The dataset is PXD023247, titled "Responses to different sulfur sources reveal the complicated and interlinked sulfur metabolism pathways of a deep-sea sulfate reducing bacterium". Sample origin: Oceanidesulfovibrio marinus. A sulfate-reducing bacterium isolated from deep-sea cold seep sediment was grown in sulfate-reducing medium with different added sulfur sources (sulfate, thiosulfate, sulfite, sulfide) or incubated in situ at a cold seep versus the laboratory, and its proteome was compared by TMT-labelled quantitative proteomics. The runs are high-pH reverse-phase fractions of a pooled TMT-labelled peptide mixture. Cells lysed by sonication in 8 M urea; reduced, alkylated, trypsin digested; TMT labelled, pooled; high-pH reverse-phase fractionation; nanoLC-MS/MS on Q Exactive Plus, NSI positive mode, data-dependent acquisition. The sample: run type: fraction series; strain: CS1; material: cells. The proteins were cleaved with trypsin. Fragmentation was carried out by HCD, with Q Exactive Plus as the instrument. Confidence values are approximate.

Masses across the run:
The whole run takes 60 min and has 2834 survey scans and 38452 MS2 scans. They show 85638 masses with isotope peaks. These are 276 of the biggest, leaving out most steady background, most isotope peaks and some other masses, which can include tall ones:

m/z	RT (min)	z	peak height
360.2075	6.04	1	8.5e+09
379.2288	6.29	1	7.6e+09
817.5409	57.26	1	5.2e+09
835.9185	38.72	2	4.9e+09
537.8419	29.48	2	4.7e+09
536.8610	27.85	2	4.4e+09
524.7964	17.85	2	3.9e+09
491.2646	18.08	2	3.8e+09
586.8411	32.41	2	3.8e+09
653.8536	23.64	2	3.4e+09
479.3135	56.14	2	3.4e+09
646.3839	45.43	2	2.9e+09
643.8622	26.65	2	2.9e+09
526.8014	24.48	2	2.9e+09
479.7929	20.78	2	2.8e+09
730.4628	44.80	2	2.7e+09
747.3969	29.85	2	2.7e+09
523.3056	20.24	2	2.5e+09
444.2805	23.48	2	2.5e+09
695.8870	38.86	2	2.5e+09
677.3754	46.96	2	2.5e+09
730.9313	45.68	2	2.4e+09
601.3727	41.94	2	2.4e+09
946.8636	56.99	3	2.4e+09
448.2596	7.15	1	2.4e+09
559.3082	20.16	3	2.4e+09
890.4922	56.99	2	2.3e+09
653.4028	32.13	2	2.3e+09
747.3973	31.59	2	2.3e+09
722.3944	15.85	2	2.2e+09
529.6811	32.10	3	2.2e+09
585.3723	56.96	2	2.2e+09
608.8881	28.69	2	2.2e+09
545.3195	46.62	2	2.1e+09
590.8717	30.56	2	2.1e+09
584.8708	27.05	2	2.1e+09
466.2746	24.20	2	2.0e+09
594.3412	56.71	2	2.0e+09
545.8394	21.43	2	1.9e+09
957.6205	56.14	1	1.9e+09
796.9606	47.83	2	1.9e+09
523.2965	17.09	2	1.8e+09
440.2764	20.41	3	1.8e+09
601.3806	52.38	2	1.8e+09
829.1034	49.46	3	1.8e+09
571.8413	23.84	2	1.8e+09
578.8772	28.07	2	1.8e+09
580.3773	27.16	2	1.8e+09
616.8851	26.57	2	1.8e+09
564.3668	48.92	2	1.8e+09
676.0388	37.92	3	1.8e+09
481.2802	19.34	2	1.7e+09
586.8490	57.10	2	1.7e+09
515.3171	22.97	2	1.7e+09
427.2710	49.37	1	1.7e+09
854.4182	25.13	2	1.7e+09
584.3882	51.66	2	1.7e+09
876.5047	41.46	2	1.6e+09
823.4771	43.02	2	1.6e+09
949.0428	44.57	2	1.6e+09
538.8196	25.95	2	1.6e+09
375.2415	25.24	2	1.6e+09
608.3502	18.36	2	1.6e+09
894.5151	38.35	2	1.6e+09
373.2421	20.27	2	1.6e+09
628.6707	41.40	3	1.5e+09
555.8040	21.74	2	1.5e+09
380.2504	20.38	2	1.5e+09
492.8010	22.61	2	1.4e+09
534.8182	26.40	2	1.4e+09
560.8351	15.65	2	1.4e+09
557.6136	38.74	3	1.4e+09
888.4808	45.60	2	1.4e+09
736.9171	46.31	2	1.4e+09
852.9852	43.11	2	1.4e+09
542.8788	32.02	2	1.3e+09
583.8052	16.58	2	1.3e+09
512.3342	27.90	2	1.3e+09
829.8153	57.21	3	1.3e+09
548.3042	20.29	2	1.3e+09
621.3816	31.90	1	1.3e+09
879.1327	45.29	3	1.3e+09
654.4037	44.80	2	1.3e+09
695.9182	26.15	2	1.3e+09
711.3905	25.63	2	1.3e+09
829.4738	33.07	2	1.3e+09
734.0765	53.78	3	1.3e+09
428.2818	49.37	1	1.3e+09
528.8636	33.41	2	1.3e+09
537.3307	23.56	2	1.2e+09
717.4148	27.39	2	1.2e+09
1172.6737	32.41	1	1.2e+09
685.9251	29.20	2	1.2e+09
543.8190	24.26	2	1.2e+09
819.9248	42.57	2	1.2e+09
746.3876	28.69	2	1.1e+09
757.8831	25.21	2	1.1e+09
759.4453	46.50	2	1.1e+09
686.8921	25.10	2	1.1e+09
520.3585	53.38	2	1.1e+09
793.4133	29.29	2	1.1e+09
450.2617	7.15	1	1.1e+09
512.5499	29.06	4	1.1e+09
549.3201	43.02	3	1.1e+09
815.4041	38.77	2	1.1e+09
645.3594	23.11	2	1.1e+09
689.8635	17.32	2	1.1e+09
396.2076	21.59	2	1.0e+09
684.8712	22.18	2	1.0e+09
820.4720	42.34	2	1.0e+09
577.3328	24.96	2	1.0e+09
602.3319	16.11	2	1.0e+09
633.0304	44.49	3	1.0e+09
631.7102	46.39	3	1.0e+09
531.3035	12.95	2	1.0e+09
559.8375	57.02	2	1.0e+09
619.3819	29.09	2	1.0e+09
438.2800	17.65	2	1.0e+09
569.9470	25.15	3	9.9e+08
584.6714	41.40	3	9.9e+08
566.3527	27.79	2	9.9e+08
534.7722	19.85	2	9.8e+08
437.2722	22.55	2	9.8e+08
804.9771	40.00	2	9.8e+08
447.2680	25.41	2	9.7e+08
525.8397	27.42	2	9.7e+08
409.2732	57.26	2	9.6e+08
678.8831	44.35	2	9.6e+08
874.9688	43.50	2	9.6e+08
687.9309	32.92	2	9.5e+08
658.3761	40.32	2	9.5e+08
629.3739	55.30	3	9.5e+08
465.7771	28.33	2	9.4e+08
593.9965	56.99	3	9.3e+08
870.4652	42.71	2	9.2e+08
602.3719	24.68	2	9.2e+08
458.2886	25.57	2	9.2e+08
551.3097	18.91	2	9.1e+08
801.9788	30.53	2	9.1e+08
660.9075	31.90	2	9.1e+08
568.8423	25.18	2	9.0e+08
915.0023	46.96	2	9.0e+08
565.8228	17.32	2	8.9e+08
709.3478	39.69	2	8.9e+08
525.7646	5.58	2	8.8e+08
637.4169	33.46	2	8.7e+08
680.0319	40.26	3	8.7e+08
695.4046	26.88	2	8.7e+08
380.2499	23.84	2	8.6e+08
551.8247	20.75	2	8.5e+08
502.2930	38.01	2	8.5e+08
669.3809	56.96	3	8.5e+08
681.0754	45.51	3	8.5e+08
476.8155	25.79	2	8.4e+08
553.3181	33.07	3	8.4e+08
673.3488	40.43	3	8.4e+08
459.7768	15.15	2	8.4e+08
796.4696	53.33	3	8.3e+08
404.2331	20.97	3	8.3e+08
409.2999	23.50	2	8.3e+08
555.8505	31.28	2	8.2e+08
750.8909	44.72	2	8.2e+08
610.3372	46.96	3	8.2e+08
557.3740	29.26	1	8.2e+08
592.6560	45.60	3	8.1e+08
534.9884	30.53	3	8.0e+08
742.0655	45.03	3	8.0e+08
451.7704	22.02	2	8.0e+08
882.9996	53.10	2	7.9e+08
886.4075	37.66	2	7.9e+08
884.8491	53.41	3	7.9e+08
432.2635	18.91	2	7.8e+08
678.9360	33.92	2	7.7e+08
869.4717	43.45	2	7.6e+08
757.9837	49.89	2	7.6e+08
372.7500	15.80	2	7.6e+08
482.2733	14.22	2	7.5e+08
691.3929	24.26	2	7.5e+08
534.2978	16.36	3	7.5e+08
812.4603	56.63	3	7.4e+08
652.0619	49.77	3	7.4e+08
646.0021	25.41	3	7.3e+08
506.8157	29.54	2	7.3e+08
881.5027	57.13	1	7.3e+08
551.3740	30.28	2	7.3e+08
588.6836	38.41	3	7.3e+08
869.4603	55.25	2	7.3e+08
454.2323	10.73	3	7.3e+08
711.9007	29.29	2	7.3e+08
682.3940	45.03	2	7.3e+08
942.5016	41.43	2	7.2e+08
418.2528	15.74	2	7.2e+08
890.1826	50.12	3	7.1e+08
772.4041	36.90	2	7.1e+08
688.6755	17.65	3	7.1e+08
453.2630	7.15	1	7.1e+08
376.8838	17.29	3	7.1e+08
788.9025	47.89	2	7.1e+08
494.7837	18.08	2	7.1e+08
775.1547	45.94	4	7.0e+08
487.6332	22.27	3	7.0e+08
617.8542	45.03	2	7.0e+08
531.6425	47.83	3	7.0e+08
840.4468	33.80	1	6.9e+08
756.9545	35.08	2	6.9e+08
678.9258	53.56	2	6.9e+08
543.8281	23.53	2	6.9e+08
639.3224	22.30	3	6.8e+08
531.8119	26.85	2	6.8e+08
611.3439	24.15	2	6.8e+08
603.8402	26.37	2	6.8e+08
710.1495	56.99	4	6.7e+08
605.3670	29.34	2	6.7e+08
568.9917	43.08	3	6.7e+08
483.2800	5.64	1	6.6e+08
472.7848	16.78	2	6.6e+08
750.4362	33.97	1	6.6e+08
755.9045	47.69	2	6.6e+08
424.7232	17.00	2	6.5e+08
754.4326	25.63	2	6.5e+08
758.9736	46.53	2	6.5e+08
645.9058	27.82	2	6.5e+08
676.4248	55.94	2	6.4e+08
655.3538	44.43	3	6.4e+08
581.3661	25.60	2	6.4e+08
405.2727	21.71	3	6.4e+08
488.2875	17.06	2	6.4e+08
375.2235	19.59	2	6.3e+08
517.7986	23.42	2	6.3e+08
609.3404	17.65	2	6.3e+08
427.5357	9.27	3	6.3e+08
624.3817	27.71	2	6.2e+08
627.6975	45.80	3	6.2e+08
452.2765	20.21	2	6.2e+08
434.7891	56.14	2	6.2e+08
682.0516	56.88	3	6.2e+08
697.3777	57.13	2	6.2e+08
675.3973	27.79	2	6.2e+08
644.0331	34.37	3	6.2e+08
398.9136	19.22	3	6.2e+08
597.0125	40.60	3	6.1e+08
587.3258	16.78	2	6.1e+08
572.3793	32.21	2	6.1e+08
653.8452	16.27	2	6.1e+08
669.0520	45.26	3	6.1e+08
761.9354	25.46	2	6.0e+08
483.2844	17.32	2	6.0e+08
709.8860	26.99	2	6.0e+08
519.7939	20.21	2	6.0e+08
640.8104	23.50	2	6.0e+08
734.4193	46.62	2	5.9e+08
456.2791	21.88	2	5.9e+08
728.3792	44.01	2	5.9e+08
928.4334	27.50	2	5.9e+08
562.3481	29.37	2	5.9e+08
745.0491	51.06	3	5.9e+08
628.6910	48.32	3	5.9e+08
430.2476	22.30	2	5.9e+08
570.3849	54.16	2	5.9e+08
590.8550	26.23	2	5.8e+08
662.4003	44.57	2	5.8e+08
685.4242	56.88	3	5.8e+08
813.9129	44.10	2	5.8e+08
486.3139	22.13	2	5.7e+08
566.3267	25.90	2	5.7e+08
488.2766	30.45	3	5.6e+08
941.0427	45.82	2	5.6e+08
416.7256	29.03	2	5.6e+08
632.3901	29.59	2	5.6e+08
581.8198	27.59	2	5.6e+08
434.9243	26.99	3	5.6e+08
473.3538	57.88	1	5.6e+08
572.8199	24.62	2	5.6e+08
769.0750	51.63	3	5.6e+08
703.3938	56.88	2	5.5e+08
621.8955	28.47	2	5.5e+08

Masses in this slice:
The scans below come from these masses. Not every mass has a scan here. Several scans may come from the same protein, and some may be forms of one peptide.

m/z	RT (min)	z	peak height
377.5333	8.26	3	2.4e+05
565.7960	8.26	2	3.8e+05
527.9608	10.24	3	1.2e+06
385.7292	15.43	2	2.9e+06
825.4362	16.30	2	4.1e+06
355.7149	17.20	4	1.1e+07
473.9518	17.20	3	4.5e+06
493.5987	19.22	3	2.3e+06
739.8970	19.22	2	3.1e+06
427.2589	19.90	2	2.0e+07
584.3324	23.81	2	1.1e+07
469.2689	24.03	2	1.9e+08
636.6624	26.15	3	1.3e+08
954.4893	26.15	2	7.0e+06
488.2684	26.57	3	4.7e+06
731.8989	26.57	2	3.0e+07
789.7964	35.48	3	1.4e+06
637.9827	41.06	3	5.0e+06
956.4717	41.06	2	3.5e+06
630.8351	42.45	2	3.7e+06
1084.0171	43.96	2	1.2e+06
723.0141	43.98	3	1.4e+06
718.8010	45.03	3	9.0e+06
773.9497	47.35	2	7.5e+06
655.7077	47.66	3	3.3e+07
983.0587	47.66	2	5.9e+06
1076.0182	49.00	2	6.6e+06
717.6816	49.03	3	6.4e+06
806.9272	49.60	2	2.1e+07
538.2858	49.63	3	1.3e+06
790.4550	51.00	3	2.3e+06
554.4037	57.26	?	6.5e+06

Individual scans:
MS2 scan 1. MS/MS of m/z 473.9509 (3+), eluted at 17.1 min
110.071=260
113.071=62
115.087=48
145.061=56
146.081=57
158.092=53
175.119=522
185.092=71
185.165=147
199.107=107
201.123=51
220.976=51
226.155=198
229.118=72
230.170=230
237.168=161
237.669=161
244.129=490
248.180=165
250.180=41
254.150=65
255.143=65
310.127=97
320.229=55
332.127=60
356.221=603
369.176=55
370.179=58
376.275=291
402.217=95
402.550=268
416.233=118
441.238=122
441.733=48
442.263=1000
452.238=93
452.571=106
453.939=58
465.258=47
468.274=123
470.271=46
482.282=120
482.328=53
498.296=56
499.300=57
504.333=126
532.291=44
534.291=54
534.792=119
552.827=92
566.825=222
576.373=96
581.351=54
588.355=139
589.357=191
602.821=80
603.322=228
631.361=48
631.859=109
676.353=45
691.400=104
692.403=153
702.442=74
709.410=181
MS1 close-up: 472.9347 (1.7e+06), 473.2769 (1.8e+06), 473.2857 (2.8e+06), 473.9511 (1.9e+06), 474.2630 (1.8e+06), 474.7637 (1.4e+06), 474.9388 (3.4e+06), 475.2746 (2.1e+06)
Annotation: 110.071: H immonium | 158.092: y1-NH3+ | 175.119: y1+ | 230.170: tag ion | 250.180: b2++ | 356.221: b4++ | 452.238: y8-H2O++ | 465.258: y4-NH3+ | 468.274: prec-NH3+++ | 482.282: y4+ | 482.328: b2-NH3+ | 498.296: b7++ | 566.825: b8++ | 581.351: y5+ | 709.410: y6+
Peptide candidates:
  (tmt)-IRPDQVGHIR [99%]

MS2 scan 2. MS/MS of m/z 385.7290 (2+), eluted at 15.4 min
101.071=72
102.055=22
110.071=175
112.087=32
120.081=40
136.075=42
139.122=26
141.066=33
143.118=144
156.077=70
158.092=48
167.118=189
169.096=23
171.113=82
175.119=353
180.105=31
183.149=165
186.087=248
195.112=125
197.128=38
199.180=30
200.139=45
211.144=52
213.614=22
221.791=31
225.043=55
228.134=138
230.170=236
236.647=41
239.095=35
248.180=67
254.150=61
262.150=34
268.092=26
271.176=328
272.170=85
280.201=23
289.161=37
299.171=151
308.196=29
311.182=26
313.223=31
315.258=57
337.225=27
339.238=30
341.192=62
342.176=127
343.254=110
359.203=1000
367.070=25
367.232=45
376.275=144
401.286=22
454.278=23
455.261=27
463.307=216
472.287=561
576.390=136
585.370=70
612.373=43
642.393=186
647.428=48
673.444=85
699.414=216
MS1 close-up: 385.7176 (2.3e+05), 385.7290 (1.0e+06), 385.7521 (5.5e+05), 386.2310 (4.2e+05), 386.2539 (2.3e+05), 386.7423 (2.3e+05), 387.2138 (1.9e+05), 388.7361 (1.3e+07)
Annotation: 101.071: a2+ | 112.087: R-NH3 immonium | 143.118: internal GL-CO | 158.092: a3+ | 171.113: internal GL | 175.119: y1+ | 183.149: internal LP-CO | 186.087: b3+ | 211.144: internal LP | 228.134: y4-NH3++ | 236.647: y4++ | 262.150: y2+ | 271.176: a4+ | 299.171: b4+ | 341.192: y3-H2O+ | 342.176: y3-NH3+ | 359.203: y3+ | 454.278: y4-H2O+ | 455.261: y4-NH3+ | 472.287: y4+ | 585.370: y5+ | 642.393: y6+ | 699.414: y7+
Peptide candidates:
  AGGLLPSR [99%]

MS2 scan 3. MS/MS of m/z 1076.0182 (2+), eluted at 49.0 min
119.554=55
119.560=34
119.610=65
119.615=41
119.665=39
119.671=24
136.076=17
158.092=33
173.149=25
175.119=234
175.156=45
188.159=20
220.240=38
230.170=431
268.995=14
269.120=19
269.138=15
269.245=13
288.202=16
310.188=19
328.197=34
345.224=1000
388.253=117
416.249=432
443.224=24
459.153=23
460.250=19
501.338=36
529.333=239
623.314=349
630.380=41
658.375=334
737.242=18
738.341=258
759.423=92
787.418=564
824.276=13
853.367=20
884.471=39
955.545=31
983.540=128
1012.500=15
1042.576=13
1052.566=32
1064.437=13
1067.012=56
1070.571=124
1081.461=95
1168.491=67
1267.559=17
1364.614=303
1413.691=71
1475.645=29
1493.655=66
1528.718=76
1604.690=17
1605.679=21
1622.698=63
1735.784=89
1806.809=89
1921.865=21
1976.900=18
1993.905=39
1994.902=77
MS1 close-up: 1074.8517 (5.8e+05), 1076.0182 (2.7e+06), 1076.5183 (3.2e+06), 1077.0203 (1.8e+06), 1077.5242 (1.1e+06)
Annotation: 136.076: Y immonium | 158.092: y1-NH3+ | 175.119: y1+ | 230.170: tag ion | 288.202: y2+ | 328.197: y3-NH3+ | 345.224: y3+ | 388.253: a1+ | 416.249: b1+ | 443.224: y4-NH3+ | 459.153: internal PMDD | 460.250: y4+ | 501.338: a2+ | 529.333: b2+ | 623.314: y5+ | 630.380: a3+ | 658.375: b3+ | 737.242: internal PMDDYD | 738.341: y6+ | 759.423: a4+ | 787.418: b4+ | 853.367: y7+ | 884.471: b5+ | 955.545: a6+ | 983.540: b6+ | 1042.576: a7+ | 1052.566: b7-H2O+ | 1064.437: y9-NH3+ | 1067.012: prec-H2O++ | 1070.571: b7+ | 1081.461: y9+ | 1168.491: y10+ | 1267.559: y11+ | 1364.614: y12+ | 1413.691: b10+ | 1475.645: y13-H2O+ | 1493.655: y13+ | 1528.718: b11+ | 1604.690: y14-H2O+ | 1605.679: y14-NH3+ | 1622.698: y14+ | 1735.784: y15+ | 1806.809: b13+ | 1976.900: b15+
Peptide candidates:
  (tmt)-WLEEPVSPMDDYDGLR [99%]

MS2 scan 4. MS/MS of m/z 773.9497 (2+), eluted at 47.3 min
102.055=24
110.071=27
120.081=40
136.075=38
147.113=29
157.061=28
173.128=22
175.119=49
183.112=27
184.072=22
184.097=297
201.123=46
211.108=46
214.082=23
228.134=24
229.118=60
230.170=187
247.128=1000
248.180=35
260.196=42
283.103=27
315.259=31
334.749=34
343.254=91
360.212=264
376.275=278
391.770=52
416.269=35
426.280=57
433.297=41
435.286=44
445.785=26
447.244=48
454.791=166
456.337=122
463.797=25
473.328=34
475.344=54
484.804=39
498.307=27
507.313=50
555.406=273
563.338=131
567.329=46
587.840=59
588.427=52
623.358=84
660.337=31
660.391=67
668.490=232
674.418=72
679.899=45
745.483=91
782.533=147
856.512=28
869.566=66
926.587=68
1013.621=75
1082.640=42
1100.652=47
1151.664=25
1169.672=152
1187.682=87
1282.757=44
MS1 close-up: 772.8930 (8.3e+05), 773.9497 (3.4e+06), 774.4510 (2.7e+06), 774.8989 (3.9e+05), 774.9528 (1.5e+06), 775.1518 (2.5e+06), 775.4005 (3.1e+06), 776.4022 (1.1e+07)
Annotation: no ion series assigned
Peptide candidates: no peptide assigned

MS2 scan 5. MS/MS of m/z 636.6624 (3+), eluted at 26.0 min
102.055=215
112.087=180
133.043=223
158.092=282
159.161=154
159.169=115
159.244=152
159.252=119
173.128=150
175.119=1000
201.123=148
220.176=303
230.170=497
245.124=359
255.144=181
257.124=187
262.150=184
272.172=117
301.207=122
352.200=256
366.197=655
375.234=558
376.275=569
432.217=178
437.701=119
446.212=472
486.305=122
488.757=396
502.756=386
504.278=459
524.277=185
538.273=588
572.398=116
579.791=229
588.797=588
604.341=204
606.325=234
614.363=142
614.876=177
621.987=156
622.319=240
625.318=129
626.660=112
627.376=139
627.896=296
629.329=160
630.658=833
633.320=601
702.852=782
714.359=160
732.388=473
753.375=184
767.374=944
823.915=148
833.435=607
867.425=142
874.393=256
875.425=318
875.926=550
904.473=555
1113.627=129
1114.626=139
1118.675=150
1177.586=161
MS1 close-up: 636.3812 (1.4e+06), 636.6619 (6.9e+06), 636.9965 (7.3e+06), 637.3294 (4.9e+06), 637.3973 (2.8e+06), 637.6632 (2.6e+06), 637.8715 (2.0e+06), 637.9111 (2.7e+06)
Annotation: 102.055: E immonium | 112.087: R-NH3 immonium | 133.043: C(cam) immonium | 158.092: y1-NH3+ | 173.128: internal TV-CO | 175.119: y1+ | 201.123: internal TV | 230.170: tag ion | 245.124: y2-NH3+ | 262.150: y2+ | 366.197: b4++ | 375.234: y3+ | 437.701: b5-NH3++ | 446.212: b5++ | 502.756: b6++ | 504.278: y4+ | 538.273: b7++ | 579.791: b8-H2O++ | 588.797: b8++ | 629.329: b9-H2O++ | 630.658: prec-H2O+++ | 633.320: y5+ | 702.852: b10++ | 714.359: b4-NH3+ | 732.388: y6+ | 767.374: b11++ | 823.915: b12++ | 833.435: y7+ | 867.425: b13++ | 874.393: b5-NH3+ | 904.473: y8+ | 1177.586: y10+
Peptide candidates:
  (tmt)-SREEC(cam)LATVEELSR [99%]

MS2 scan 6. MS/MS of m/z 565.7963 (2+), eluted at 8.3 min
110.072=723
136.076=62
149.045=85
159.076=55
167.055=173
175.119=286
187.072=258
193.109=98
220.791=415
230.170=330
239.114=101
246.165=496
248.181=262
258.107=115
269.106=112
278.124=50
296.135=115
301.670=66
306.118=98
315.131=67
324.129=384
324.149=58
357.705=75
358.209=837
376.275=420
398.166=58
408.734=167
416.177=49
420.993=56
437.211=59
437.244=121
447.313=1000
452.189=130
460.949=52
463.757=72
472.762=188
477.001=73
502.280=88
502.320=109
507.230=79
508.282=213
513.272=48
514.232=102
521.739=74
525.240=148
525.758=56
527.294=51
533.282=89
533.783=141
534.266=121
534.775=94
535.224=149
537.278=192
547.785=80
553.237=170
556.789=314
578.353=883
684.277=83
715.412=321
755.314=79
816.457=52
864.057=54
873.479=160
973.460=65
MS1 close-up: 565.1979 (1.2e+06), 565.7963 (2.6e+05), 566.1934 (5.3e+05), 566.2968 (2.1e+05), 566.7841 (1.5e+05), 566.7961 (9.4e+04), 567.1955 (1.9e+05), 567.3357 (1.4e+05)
Annotation: 110.072: H immonium | 159.076: a2+ | 187.072: b2+ | 230.170: tag ion | 239.114: internal TH | 258.107: b3+ | 269.106: internal HM | 278.124: internal GTH-H2O | 296.135: internal GTH | 315.131: b4+ | 358.209: y4++ | 376.275: y1+ | 398.166: b5-H2O+ | 408.734: y5++ | 416.177: b5+ | 437.244: y6++ | 447.313: y2+ | 463.757: y7-H2O++ | 472.762: y7++ | 508.282: y8++ | 525.240: a6+ | 535.224: b6-H2O+ | 553.237: b6+ | 556.789: prec-H2O++ | 578.353: y3+ | 684.277: b7+ | 715.412: y4+ | 755.314: b8+ | 816.457: y5+ | 873.479: y6+
Peptide candidates:
  DAAGTHMAK(tmt) [99%]

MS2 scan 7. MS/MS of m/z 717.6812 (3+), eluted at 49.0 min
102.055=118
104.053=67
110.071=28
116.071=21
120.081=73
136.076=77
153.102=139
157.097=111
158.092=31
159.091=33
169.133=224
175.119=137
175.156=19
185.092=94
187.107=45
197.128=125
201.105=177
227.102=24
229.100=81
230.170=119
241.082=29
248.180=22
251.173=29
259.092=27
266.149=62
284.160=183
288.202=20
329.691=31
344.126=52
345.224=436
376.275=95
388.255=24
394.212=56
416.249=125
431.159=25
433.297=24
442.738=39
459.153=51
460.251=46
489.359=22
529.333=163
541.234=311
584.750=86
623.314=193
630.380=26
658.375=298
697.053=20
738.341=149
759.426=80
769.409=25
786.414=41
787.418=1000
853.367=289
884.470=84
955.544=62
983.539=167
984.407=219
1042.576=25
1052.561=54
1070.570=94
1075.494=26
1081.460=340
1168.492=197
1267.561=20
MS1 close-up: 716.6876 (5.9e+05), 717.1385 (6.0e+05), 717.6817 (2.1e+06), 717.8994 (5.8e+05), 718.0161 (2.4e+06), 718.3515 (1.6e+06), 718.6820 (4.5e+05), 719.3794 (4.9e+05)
Same neutral mass as scan 3, at another charge and at about the same time. The peaks in common include that scan's y3+, y4+, y5+, y6+, y7+, y9+, y10+ and y11+.
Annotation: 102.055: E immonium | 104.053: M immonium | 136.076: Y immonium | 157.097: internal SP-CO | 158.092: y1-NH3+ | 159.091: W immonium | 169.133: internal PV-CO | 175.119: y1+ | 185.092: internal SP | 187.107: internal VS | 197.128: internal PV | 201.105: internal PM-CO | 227.102: internal EP | 229.100: internal PM | 230.170: tag ion | 241.082: internal EE-H2O | 259.092: internal EE | 266.149: internal PVS-H2O | 284.160: internal PVS | 288.202: y2+ | 344.126: internal PMD | 345.224: y3+ | 388.255: a1+ | 416.249: b1+ | 431.159: internal SPMD | 459.153: internal PMDD | 460.251: y4+ | 529.333: b2+ | 541.234: y9++ | 584.750: y10++ | 623.314: y5+ | 630.380: a3+ | 658.375: b3+ | 738.341: y6+ | 759.426: a4+ | 769.409: b4-H2O+ | 787.418: b4+ | 853.367: y7+ | 884.470: b5+ | 955.544: a6+ | 983.539: b6+ | 984.407: y8+ | 1042.576: a7+ | 1052.561: b7-H2O+ | 1070.570: b7+ | 1081.460: y9+ | 1168.492: y10+ | 1267.561: y11+
Peptide candidates:
  (tmt)-WLEEPVSPMDDYDGLR [99%]

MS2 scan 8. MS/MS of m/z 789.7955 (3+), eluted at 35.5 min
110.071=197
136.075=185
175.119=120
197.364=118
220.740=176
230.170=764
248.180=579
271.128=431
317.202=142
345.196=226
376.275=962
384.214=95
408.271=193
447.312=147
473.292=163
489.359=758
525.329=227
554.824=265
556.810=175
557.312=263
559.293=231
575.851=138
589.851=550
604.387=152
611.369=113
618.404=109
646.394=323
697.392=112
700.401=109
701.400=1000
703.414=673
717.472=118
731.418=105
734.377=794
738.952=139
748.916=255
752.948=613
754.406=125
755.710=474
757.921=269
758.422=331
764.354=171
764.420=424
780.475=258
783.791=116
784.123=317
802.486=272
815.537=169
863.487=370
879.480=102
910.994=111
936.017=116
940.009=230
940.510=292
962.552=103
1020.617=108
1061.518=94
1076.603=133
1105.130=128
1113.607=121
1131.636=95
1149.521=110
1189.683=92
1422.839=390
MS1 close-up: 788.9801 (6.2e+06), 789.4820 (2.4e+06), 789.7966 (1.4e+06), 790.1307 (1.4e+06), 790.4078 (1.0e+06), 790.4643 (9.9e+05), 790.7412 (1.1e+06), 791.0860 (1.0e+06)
Annotation: 110.071: H immonium | 230.170: tag ion | 317.202: a1+ | 345.196: b1+ | 376.275: y1+ | 408.271: b3++ | 489.359: y2+ | 525.329: b5++ | 589.851: b6++ | 604.387: y3+ | 646.394: b7++ | 703.414: b8++ | 752.948: b9++ | 764.420: y4+ | 783.791: prec-H2O+++ | 784.123: prec-NH3+++ | 802.486: b10++ | 815.537: b3+ | 863.487: y5+ | 940.009: b12++ | 940.510: b12++ M+1 | 962.552: y6+ | 1076.603: y7+ | 1189.683: y8+
Peptide candidates:
  (tmt)-DLK(tmt)PHELNVVC(cam)DIK(tmt) [99%]

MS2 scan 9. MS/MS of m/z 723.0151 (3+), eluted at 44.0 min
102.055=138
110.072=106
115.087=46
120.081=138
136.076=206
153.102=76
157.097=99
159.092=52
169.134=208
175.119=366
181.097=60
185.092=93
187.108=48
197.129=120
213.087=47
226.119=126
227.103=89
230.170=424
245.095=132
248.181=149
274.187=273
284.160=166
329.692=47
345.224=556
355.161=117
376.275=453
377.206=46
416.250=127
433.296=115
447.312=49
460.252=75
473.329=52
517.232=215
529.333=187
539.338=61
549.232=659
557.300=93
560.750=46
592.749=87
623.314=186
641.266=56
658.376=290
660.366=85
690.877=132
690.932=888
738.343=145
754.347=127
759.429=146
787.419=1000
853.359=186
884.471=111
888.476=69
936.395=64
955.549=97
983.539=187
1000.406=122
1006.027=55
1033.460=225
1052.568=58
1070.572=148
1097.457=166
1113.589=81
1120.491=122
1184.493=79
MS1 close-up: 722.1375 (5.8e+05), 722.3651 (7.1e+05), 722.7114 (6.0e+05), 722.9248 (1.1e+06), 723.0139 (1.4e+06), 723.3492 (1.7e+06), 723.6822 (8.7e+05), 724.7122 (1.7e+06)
Compared with scan 3, the neutral mass is about 16.00 Da heavier. The peaks in common include scan 3's b5+, b6+, b7+, y1+, y3+, y4+, y5+ and y6+. Shifted by that mass: that scan's y9+ to 1097.457, y10+ to 1184.493.
Annotation: 102.055: E immonium | 136.076: Y immonium | 157.097: internal SP-CO | 159.092: W immonium | 169.134: internal PV-CO | 175.119: y1+ | 185.092: internal SP | 187.108: internal VS | 197.129: internal PV | 227.103: internal EP | 230.170: tag ion | 245.095: internal PM(ox) | 284.160: internal PVS | 345.224: y3+ | 416.250: b1+ | 460.252: y4+ | 517.232: y9-CH4SO++ | 529.333: b2+ | 549.232: y9++ | 560.750: y10-CH4SO++ | 592.749: y10++ | 623.314: y5+ | 658.376: b3+ | 738.343: y6+ | 759.429: a4+ | 787.419: b4+ | 884.471: b5+ | 955.549: a6+ | 983.539: b6+ | 1000.406: y8+ | 1033.460: y9-CH4SO+ | 1052.568: b7-H2O+ | 1070.572: b7+ | 1097.457: y9+ | 1120.491: y10-CH4SO+ | 1184.493: y10+
Peptide candidates:
  (tmt)-WLEEPVSPM(ox)DDYDGLR [99%]

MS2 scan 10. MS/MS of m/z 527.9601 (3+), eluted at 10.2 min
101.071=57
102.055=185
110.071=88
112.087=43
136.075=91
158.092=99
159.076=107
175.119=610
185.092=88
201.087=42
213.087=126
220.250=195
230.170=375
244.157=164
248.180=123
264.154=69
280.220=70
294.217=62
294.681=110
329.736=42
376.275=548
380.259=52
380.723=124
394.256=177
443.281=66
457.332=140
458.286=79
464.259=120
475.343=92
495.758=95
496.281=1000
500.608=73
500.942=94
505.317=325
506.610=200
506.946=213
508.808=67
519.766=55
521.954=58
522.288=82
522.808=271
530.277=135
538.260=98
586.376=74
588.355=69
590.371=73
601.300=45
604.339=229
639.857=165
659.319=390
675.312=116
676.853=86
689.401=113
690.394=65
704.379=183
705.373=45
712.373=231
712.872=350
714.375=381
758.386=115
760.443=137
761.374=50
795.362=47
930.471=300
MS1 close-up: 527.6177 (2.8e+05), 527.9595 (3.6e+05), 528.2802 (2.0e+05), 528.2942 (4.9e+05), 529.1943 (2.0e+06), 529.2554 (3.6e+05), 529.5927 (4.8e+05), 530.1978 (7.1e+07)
Annotation: 101.071: Q immonium | 102.055: E immonium | 112.087: R-NH3 immonium | 136.075: Y immonium | 158.092: y1-NH3+ | 175.119: y1+ | 230.170: tag ion | 294.217: b1++ | 329.736: b2++ | 394.256: b3++ | 458.286: b4++ | 521.954: prec-H2O+++ | 522.288: prec-NH3+++ | 522.808: b5++ | 538.260: y4+ | 604.339: b6++ | 639.857: b7++ | 704.379: b8++ | 795.362: y6+
Peptide candidates:
  (tmt)-K(tmt)AEQEYAER [99%]

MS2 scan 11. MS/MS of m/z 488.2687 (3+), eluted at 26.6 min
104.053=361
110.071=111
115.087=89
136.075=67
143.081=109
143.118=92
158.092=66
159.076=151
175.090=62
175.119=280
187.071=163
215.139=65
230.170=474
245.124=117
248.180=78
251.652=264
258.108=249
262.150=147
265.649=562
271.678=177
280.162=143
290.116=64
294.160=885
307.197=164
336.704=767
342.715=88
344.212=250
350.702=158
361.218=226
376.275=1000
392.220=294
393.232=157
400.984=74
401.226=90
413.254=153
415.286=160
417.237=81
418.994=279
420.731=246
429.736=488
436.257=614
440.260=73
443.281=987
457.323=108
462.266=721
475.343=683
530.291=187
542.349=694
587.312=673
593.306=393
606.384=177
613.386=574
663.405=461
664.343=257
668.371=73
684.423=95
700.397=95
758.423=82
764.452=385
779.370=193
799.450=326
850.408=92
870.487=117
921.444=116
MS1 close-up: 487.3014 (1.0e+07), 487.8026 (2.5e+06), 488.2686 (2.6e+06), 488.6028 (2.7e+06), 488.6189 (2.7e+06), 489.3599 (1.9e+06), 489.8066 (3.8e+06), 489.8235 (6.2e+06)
Annotation: 104.053: M immonium | 158.092: y1-NH3+ | 175.119: y1+ | 230.170: tag ion | 245.124: y2-NH3+ | 258.108: internal AAD | 262.150: y2+ | 344.212: b1+ | 361.218: y3+ | 415.286: a2+ | 443.281: b2+ | 462.266: y4+ | 542.349: b3+ | 593.306: y5+ | 613.386: b4+ | 664.343: y6+ | 684.423: b5+ | 779.370: y7+ | 799.450: b6+ | 850.408: y8+ | 870.487: b7+ | 921.444: y9+
Peptide candidates:
  (tmt)-NVVAADAMTVSR [99%]
Looks chimeric with: (tmt)-YHGITGMVK(tmt), charge 3, m/z 488.62; its peaks: 376.275: y1+ | 475.343: y2+ | 530.291: b2+ | 587.312: b3+ | 606.384: y3+ | 663.405: y4+ | 700.397: b4+ | 764.452: y5+

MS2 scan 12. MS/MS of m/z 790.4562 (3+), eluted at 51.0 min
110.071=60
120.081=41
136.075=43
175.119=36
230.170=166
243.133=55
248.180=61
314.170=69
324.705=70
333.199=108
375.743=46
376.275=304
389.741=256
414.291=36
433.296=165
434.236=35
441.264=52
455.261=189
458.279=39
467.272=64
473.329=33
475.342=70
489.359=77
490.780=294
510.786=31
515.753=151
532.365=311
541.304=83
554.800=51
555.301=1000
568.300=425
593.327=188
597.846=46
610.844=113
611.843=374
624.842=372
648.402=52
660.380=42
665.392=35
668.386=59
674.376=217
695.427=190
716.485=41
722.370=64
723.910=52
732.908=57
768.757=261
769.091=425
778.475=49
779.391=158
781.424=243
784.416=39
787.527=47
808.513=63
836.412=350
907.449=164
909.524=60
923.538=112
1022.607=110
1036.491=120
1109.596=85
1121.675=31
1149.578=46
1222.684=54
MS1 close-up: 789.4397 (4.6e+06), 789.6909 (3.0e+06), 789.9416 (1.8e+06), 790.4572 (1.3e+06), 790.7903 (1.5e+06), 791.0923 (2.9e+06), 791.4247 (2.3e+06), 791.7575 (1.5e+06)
Annotation: 110.071: H immonium | 136.075: Y immonium | 230.170: tag ion | 314.170: internal VVD | 324.705: b4++ | 376.275: y1+ | 414.291: b2+ | 467.272: b7++ | 475.342: y2+ | 510.786: b8++ | 532.365: y3+ | 568.300: b9++ | 624.842: b10++ | 648.402: b4+ | 674.376: b11++ | 695.427: y4+ | 723.910: b12++ | 781.424: b13++ | 808.513: y5+ | 923.538: y6+ | 1022.607: y7+ | 1121.675: y8+
Peptide candidates:
  (tmt)-LAPHLGDSDLVVDLYGVK(tmt) [99%]

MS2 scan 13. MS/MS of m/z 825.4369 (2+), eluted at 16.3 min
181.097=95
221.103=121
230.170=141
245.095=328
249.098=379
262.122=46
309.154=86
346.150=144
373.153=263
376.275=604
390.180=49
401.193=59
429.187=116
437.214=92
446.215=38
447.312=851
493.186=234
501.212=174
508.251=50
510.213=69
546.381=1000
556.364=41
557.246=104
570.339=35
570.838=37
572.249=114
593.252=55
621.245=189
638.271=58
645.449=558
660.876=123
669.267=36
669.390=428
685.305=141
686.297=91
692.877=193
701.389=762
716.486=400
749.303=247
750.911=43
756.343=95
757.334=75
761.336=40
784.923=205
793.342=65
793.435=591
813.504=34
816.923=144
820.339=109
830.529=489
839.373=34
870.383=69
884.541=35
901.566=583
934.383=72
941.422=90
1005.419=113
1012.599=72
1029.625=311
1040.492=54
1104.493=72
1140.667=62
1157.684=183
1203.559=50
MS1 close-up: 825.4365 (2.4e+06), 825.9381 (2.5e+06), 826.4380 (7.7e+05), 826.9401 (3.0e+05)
Annotation: no ion series assigned
Peptide candidates: unassigned

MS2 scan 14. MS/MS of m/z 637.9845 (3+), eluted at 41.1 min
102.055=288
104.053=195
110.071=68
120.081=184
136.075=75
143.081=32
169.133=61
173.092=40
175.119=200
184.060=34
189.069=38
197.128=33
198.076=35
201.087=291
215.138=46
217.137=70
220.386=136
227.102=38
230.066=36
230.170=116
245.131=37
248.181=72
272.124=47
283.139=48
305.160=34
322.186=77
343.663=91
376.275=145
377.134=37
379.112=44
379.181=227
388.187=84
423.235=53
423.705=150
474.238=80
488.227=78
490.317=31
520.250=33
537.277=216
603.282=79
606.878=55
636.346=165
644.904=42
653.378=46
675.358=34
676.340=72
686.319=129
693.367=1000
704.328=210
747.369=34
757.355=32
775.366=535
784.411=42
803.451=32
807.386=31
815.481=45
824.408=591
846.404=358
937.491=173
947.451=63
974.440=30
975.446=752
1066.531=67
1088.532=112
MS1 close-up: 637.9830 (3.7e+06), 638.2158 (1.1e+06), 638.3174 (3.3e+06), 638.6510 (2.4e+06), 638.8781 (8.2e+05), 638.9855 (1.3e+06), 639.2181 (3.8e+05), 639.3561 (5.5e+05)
Annotation: 102.055: E immonium | 104.053: M immonium | 120.081: F immonium | 143.081: internal AA | 173.092: internal TA | 175.119: y1+ | 189.069: internal MG | 201.087: internal AE | 217.137: internal LM-CO | 230.170: tag ion | 245.131: internal LM | 272.124: internal AAE | 305.160: y2-NH3+ | 322.186: y2+ | 423.235: y3+ | 474.238: b2+ | 520.250: y4-NH3+ | 537.277: y4+ | 603.282: b3+ | 636.346: y5+ | 675.358: y6-H2O+ | 676.340: y6-NH3+ | 686.319: b4-H2O+ | 693.367: y6+ | 704.328: b4+ | 747.369: a5+ | 757.355: b5-H2O+ | 775.366: b5+ | 807.386: y7-NH3+ | 824.408: y7+ | 846.404: b6+ | 937.491: y8+ | 947.451: a7+ | 975.446: b7+ | 1066.531: y9+ | 1088.532: b8+
Peptide candidates:
  (tmt)-EDETAAELMGVNTFR [99%]

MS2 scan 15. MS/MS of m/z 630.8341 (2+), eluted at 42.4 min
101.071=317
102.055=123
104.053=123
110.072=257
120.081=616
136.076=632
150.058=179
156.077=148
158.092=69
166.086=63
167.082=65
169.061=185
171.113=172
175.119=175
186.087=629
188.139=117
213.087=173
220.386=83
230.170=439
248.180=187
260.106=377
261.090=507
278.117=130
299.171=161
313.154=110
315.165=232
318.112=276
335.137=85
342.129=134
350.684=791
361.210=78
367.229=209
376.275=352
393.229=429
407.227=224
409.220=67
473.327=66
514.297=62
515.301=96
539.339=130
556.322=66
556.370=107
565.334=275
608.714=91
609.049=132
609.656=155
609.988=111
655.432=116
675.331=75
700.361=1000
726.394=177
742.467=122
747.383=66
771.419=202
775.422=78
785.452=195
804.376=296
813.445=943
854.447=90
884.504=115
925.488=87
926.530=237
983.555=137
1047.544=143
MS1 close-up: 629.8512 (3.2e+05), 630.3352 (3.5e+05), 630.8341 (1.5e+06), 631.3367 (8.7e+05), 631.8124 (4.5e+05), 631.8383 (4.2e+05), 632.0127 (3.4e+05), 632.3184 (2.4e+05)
Annotation: 101.071: Q immonium | 104.053: M immonium | 110.072: H immonium | 120.081: F immonium | 150.058: y1+ | 158.092: internal GQ-CO | 171.113: internal LG | 186.087: internal GQ | 230.170: tag ion | 260.106: y2-H2O+ | 261.090: y2-NH3+ | 278.117: y2+ | 299.171: internal LGQ | 318.112: y3-NH3+ | 335.137: y3+ | 350.684: b4++ | 367.229: b1+ | 407.227: b5++ | 514.297: b2+ | 700.361: b4+ | 785.452: a5+ | 813.445: b5+ | 926.530: b6+ | 983.555: b7+
Peptide candidates:
  (tmt)-HFDAILGQM [99%]

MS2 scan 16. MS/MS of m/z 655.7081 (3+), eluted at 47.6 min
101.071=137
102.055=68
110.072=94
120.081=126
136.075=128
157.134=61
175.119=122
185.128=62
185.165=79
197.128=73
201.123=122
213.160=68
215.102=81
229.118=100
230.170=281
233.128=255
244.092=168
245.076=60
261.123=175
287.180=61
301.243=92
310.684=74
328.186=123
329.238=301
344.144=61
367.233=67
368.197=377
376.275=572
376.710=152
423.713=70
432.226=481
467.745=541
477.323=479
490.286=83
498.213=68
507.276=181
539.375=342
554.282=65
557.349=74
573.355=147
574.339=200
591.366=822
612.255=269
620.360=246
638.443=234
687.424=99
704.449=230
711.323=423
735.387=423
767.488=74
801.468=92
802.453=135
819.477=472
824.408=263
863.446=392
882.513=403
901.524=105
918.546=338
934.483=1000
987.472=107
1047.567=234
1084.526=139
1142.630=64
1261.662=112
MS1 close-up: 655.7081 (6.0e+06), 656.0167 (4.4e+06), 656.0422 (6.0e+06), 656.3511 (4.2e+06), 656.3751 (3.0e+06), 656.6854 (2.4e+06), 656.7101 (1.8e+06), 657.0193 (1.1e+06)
Annotation: 101.071: Q immonium | 136.075: Y immonium | 157.134: internal AI-CO | 185.128: internal AI | 185.165: internal IV-CO | 201.123: internal LD-CO | 213.160: internal IV | 215.102: internal VD | 229.118: internal LD | 230.170: tag ion | 244.092: internal DQ | 287.180: y3-H2O++ | 328.186: internal IVD | 376.275: y1+ | 477.323: y2+ | 507.276: b2+ | 573.355: y3-H2O+ | 574.339: y3-NH3+ | 591.366: y3+ | 620.360: b3+ | 687.424: y4-NH3+ | 704.449: y4+ | 735.387: b4+ | 801.468: y5-H2O+ | 802.453: y5-NH3+ | 819.477: y5+ | 863.446: b5+ | 901.524: y6-NH3+ | 918.546: y6+ | 934.483: b6+ | 1047.567: b7+ | 1261.662: b9+
Peptide candidates:
  (tmt)-YNLDQAIVDLNTK(tmt) [99%]
Looks chimeric with: (tmt)-VPLVEDPYIVNYC(cam)R, charge 3, m/z 656.02; its peaks: 175.119: y1+ | 498.213: y3+ | 539.375: b3+ | 612.255: y4+ | 638.443: b4+ | 711.323: y5+ | 767.488: b5+ | 824.408: y6+ | 882.513: b6+ | 987.472: y7+ | 1084.526: y8+ | 1142.630: b8+

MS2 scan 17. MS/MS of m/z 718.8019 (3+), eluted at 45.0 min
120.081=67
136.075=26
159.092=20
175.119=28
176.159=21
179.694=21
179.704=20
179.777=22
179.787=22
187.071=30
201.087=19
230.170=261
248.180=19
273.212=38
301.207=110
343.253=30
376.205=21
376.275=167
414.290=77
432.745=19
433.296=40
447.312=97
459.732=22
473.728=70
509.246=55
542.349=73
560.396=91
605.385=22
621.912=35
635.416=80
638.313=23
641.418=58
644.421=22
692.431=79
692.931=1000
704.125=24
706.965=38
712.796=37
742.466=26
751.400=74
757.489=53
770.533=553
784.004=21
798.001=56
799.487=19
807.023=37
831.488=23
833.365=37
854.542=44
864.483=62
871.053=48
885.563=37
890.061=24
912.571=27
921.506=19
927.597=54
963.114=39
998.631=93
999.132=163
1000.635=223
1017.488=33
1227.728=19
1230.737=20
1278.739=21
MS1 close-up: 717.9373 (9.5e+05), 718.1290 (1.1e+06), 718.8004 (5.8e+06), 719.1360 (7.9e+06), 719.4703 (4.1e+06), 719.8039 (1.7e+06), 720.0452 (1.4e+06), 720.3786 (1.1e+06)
Annotation: 230.170: tag ion | 273.212: a1+ | 301.207: b1+ | 376.275: y1+ | 414.290: b2+ | 447.312: y2+ | 542.349: b3+ | 560.396: y3+ | 621.912: y7++ | 635.416: b8++ | 641.418: b4+ | 692.931: b9++ | 706.965: y9++ | 712.796: prec-H2O+++ | 742.466: b5+ | 757.489: y10++ | 770.533: y5+ | 798.001: b11++ | 799.487: b6+ | 807.023: y11++ | 854.542: b12++ | 871.053: y12++ | 885.563: y6+ | 890.061: b13++ | 912.571: b7+ | 927.597: y13++
Peptide candidates:
  (tmt)-ALQVTGIK(tmt)DPILAK(tmt) [99%]

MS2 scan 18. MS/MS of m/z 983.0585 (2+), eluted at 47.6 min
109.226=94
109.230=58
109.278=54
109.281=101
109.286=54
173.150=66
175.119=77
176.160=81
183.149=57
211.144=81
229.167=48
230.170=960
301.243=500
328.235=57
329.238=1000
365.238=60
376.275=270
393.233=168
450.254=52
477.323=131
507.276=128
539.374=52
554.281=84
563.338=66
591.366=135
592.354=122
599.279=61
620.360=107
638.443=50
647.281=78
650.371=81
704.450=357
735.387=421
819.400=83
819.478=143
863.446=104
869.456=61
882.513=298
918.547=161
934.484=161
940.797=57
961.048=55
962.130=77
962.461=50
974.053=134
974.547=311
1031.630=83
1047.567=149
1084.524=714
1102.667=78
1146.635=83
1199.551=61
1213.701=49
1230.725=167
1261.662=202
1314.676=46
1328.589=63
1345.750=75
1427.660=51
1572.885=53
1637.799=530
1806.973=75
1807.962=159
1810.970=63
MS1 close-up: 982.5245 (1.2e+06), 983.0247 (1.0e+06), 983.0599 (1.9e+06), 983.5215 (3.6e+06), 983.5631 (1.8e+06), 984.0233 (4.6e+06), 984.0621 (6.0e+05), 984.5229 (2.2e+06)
Same neutral mass as scan 16, in a different charge state and at about the same time. The peaks in common include that scan's b7+, b9+, y1+, y2+, y3+, y4+, y5+ and y6+.
Annotation: 230.170: tag ion | 365.238: a1+ | 376.275: y1+ | 393.233: b1+ | 477.323: y2+ | 507.276: b2+ | 591.366: y3+ | 620.360: b3+ | 704.450: y4+ | 735.387: b4+ | 819.478: y5+ | 863.446: b5+ | 918.547: y6+ | 934.484: b6+ | 974.053: prec-H2O++ | 974.547: prec-NH3++ | 1031.630: y7+ | 1047.567: b7+ | 1102.667: y8+ | 1146.635: b8+ | 1213.701: y9-NH3+ | 1230.725: y9+ | 1261.662: b9+ | 1345.750: y10+ | 1572.885: y12+
Peptide candidates:
  (tmt)-YNLDQAIVDLNTK(tmt) [99%]
Looks chimeric with: (tmt)-VPLVEDPYIVNYC(cam)R, charge 2, m/z 983.52; its peaks: 175.119: y1+ | 539.374: b3+ | 638.443: b4+ | 882.513: b6+ | 1084.524: y8+ | 1199.551: y9+ | 1328.589: y10+ | 1427.660: y11+ | 1637.799: y13+

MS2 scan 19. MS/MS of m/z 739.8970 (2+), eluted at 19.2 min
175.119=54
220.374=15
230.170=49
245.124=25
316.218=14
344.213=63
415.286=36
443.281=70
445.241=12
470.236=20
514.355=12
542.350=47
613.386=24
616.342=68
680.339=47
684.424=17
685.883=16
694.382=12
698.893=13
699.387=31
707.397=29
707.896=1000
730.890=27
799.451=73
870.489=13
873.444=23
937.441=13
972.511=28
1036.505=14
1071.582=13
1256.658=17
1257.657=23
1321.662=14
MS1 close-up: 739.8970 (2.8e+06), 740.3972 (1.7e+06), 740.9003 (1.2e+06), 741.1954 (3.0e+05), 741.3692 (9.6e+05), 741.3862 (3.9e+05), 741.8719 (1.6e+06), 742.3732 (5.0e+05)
Relative to scan 11, this peptide measures about 16.00 Da heavier. Shared peaks include scan 11's b1+, b2+, b3+, b4+, b5+, b6+, b7+ and y1+. Shifted by that mass: scan 11's y6+ to 680.339, y9+ to 937.441.
Annotation: 175.119: y1+ | 230.170: tag ion | 245.124: y2-NH3+ | 316.218: a1+ | 344.213: b1+ | 415.286: a2+ | 443.281: b2+ | 445.241: y4-NH3+ | 514.355: a3+ | 542.350: b3+ | 613.386: b4+ | 616.342: y6-CH4SO+ | 680.339: y6+ | 684.424: b5+ | 707.896: prec-CH4SO++ | 730.890: prec-H2O++ | 799.451: b6+ | 870.489: b7+ | 873.444: y9-CH4SO+ | 937.441: y9+ | 972.511: y10-CH4SO+ | 1036.505: y10+ | 1071.582: y11-CH4SO+
Peptide candidates:
  (tmt)-NVVAADAM(ox)TVSR [99%]

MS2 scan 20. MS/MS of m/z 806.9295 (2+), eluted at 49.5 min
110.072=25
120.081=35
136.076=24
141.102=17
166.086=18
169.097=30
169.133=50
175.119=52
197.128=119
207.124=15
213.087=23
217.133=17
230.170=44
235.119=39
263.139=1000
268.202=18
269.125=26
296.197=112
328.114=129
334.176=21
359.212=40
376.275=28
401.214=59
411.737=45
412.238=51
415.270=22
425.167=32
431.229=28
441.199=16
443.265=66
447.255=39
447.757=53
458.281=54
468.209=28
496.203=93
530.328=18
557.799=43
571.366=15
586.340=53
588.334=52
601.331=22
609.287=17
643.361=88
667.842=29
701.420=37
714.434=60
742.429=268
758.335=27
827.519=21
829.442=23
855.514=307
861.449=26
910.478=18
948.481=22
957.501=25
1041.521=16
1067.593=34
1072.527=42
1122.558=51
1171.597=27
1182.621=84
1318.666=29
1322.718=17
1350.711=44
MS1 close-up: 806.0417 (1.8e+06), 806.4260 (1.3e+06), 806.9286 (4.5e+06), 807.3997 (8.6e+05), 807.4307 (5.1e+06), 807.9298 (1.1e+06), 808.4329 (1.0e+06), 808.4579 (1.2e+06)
Annotation: 120.081: F immonium | 141.102: internal PA-CO | 166.086: y1+ | 169.097: internal PA | 213.087: internal PD | 230.170: tag ion | 263.139: y2+ | 328.114: internal PDD | 334.176: y3+ | 359.212: b1+ | 425.167: internal PDDP | 431.229: y4+ | 441.199: internal LPDD | 458.281: b2+ | 496.203: internal PDDPA | 586.340: b3+ | 643.361: b4+ | 714.434: a5+ | 742.429: b5+ | 758.335: y7+ | 827.519: a6+ | 855.514: b6+ | 1067.593: b8+ | 1182.621: b9+ | 1322.718: a11+ | 1350.711: b11+
Peptide candidates:
  (tmt)-EVQGVLPDDPAPF [99%]

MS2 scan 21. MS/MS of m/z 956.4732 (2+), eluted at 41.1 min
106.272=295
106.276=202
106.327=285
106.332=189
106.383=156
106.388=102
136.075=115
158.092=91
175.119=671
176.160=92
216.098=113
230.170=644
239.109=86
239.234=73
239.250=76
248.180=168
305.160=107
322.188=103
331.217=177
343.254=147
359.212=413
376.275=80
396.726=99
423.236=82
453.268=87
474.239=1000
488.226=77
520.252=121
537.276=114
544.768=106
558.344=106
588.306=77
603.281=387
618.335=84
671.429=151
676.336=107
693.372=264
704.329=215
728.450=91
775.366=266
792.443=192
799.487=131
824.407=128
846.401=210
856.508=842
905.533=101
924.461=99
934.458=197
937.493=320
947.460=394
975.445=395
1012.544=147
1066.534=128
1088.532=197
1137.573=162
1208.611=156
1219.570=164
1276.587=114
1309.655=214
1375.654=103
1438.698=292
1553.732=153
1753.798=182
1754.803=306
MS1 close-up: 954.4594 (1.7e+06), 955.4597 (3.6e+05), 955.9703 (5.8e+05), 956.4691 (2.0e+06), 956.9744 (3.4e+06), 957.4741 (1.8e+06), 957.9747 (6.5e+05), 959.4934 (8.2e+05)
Same neutral mass as scan 14, at another charge and at about the same time. The peaks in common include scan 14's y1+, y2+, y3+, y4+, y6+, y7+, y8+ and y9+.
Annotation: 158.092: y1-NH3+ | 175.119: y1+ | 216.098: internal NT | 230.170: tag ion | 305.160: y2-NH3+ | 322.188: y2+ | 331.217: a1+ | 359.212: b1+ | 423.236: y3+ | 474.239: b2+ | 520.252: y4-NH3+ | 537.276: y4+ | 603.281: b3+ | 618.335: y5-H2O+ | 676.336: y6-NH3+ | 693.372: y6+ | 704.329: b4+ | 775.366: b5+ | 824.407: y7+ | 846.401: b6+ | 937.493: y8+ | 947.460: prec-H2O++ | 975.445: b7+ | 1066.534: y9+ | 1088.532: b8+ | 1137.573: y10+ | 1208.611: y11+ | 1219.570: b9+ | 1276.587: b10+ | 1309.655: y12+ | 1375.654: b11+ | 1438.698: y13+ | 1553.732: y14+
Peptide candidates:
  (tmt)-EDETAAELMGVNTFR [99%]

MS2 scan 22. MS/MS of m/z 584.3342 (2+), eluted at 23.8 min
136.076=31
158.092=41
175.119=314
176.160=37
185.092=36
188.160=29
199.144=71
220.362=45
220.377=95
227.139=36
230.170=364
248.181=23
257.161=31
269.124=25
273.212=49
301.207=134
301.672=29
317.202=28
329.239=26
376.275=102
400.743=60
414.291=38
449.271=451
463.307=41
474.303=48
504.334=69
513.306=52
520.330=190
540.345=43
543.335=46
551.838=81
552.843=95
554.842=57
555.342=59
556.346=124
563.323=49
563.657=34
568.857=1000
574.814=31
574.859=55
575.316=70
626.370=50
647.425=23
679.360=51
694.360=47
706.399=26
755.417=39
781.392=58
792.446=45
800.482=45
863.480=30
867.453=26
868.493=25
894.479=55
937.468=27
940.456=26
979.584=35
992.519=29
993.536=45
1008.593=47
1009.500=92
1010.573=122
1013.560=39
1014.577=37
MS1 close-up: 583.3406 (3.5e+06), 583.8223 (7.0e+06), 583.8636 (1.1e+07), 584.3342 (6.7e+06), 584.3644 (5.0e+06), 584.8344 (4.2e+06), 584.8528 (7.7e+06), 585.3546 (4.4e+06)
Annotation: 136.076: Y immonium | 158.092: y1-NH3+ | 175.119: y1+ | 230.170: tag ion | 257.161: y2-NH3+ | 273.212: a1+ | 301.207: b1+ | 474.303: y4+ | 694.360: b4+ | 781.392: b5+ | 867.453: y7+ | 894.479: b6+ | 993.536: b7+
Peptide candidates:
  (tmt)-AYTESLVR [95%]
Looks chimeric with: (tmt)-SQFSLAER, charge 2, m/z 583.82; its peaks: 575.316: y5+ | 679.360: b4+ | 792.446: b5+ | 863.480: b6+ | 992.519: b7+

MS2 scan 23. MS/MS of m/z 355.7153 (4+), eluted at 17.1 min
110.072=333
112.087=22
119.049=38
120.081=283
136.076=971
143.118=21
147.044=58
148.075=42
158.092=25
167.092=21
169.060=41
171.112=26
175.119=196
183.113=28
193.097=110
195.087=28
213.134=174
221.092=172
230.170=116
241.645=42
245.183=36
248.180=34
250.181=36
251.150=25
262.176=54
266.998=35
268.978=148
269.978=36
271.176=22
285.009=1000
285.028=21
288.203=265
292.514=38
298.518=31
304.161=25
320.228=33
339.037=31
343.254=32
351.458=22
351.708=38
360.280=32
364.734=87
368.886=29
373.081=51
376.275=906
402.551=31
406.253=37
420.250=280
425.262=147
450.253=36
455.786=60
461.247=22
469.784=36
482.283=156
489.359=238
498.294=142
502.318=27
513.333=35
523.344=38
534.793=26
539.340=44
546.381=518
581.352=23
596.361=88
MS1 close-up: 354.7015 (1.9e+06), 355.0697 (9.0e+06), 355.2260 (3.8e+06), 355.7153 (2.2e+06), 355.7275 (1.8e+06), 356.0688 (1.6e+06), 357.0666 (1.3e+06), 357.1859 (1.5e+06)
The same neutral mass as scan 1, in a different charge state and at about the same time. Recurring here: scan 1's b2++, b7++, y1+, y4+ and y5+.
Annotation: 110.072: H immonium | 112.087: R-NH3 immonium | 158.092: y1-NH3+ | 175.119: y1+ | 213.134: y3++ | 230.170: tag ion | 241.645: y4++ | 250.181: b2++ | 271.176: y2-NH3+ | 288.203: y2+ | 343.254: b1+ | 351.458: prec-NH3++++ | 420.250: b5++ | 425.262: y3+ | 461.247: y8++ | 469.784: b6++ | 482.283: y4+ | 498.294: b7++ | 581.352: y5+
Peptide candidates:
  (tmt)-IRPDQVGHIR [99%]

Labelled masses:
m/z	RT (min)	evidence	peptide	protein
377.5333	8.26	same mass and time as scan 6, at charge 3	DAAGTHMAK(tmt)	siroheme decarboxylase (A0A6P1ZFW8)
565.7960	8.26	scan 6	DAAGTHMAK(tmt)	siroheme decarboxylase (A0A6P1ZFW8)
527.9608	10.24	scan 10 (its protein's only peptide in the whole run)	(tmt)-K(tmt)AEQEYAER	N-acetyltransferase domain-containing protein (A0A6P1ZDE3) (rests on one peptide)
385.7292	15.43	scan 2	AGGLLPSR	Mandelate racemase/muconate lactonizing enzyme family protein (A0ABX6NKR6)
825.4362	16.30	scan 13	unknown	-
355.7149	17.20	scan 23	(tmt)-IRPDQVGHIR	DUF362 domain-containing protein (A0ABX6NIU5)
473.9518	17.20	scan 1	(tmt)-IRPDQVGHIR	DUF362 domain-containing protein (A0ABX6NIU5)
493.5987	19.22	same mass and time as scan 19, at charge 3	(tmt)-NVVAADAM(ox)TVSR	DUF362 domain-containing protein (A0ABX6NIU5)
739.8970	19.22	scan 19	(tmt)-NVVAADAM(ox)TVSR	DUF362 domain-containing protein (A0ABX6NIU5)
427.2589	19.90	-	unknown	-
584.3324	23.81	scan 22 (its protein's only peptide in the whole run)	(tmt)-AYTESLVR	O-antigen ligase family protein (A0ABX6NN92) (rests on one peptide)
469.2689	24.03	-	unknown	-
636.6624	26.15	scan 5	(tmt)-SREEC(cam)LATVEELSR	siroheme decarboxylase (A0A6P1ZFW8)
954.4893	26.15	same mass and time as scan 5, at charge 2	(tmt)-SREEC(cam)LATVEELSR	siroheme decarboxylase (A0A6P1ZFW8)
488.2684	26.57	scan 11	(tmt)-NVVAADAMTVSR	DUF362 domain-containing protein (A0ABX6NIU5)
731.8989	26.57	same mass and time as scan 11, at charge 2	(tmt)-NVVAADAMTVSR	DUF362 domain-containing protein (A0ABX6NIU5)
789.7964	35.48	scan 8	(tmt)-DLK(tmt)PHELNVVC(cam)DIK(tmt)	Glycosyltransferase family 2 protein (A0ABX6NGR7)
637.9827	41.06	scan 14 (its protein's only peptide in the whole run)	(tmt)-EDETAAELMGVNTFR	livM (rests on one peptide)
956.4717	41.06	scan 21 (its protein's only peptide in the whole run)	(tmt)-EDETAAELMGVNTFR	livM (rests on one peptide)
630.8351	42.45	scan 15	(tmt)-HFDAILGQM	Ribonucleoside triphosphate reductase (A0ABX6NJY1)
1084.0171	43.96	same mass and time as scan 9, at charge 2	(tmt)-WLEEPVSPM(ox)DDYDGLR	Mandelate racemase/muconate lactonizing enzyme family protein (A0ABX6NKR6)
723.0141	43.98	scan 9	(tmt)-WLEEPVSPM(ox)DDYDGLR	Mandelate racemase/muconate lactonizing enzyme family protein (A0ABX6NKR6)
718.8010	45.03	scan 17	(tmt)-ALQVTGIK(tmt)DPILAK(tmt)	Ribonucleoside triphosphate reductase (A0ABX6NJY1)
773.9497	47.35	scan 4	unknown	-
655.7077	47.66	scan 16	(tmt)-YNLDQAIVDLNTK(tmt)	DUF362 domain-containing protein (A0ABX6NIU5)
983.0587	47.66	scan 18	(tmt)-YNLDQAIVDLNTK(tmt)	DUF362 domain-containing protein (A0ABX6NIU5)
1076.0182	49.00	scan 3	(tmt)-WLEEPVSPMDDYDGLR	Mandelate racemase/muconate lactonizing enzyme family protein (A0ABX6NKR6)
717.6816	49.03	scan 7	(tmt)-WLEEPVSPMDDYDGLR	Mandelate racemase/muconate lactonizing enzyme family protein (A0ABX6NKR6)
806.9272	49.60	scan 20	(tmt)-EVQGVLPDDPAPF	siroheme decarboxylase (A0A6P1ZFW8)
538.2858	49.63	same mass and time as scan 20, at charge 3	(tmt)-EVQGVLPDDPAPF	siroheme decarboxylase (A0A6P1ZFW8)
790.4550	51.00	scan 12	(tmt)-LAPHLGDSDLVVDLYGVK(tmt)	Glycosyltransferase family 2 protein (A0ABX6NGR7)
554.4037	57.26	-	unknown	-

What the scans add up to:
- Scans 1, 11, 16, 18, 19 and 23: 3 peptides of DUF362 domain-containing protein (E8L03_17335, A0ABX6NIU5). These scans cover residues 213-225, 261-272 and 280-289 of its 311 residues.
- Scans 2, 3, 7 and 9: 2 peptides of Mandelate racemase/muconate lactonizing enzyme family protein (E8L03_20610, A0ABX6NKR6). These scans cover residues 213-228 and 269-276 of its 363 residues.
- Scans 5, 6 and 20: 3 peptides of siroheme decarboxylase (DQK91_13935, A0A6P1ZFW8). These scans cover residues 18-30, 88-96 and 130-143 of its 167 residues.
- Scans 8 and 12: 2 peptides of Glycosyltransferase family 2 protein (E8L03_13005, A0ABX6NGR7). These scans cover residues 303-320 and 345-358 of its 399 residues.
- Scans 15 and 17: 2 peptides of Ribonucleoside triphosphate reductase (E8L03_16020, A0ABX6NJY1). These scans cover residues 27-40 and 198-206 of its 688 residues.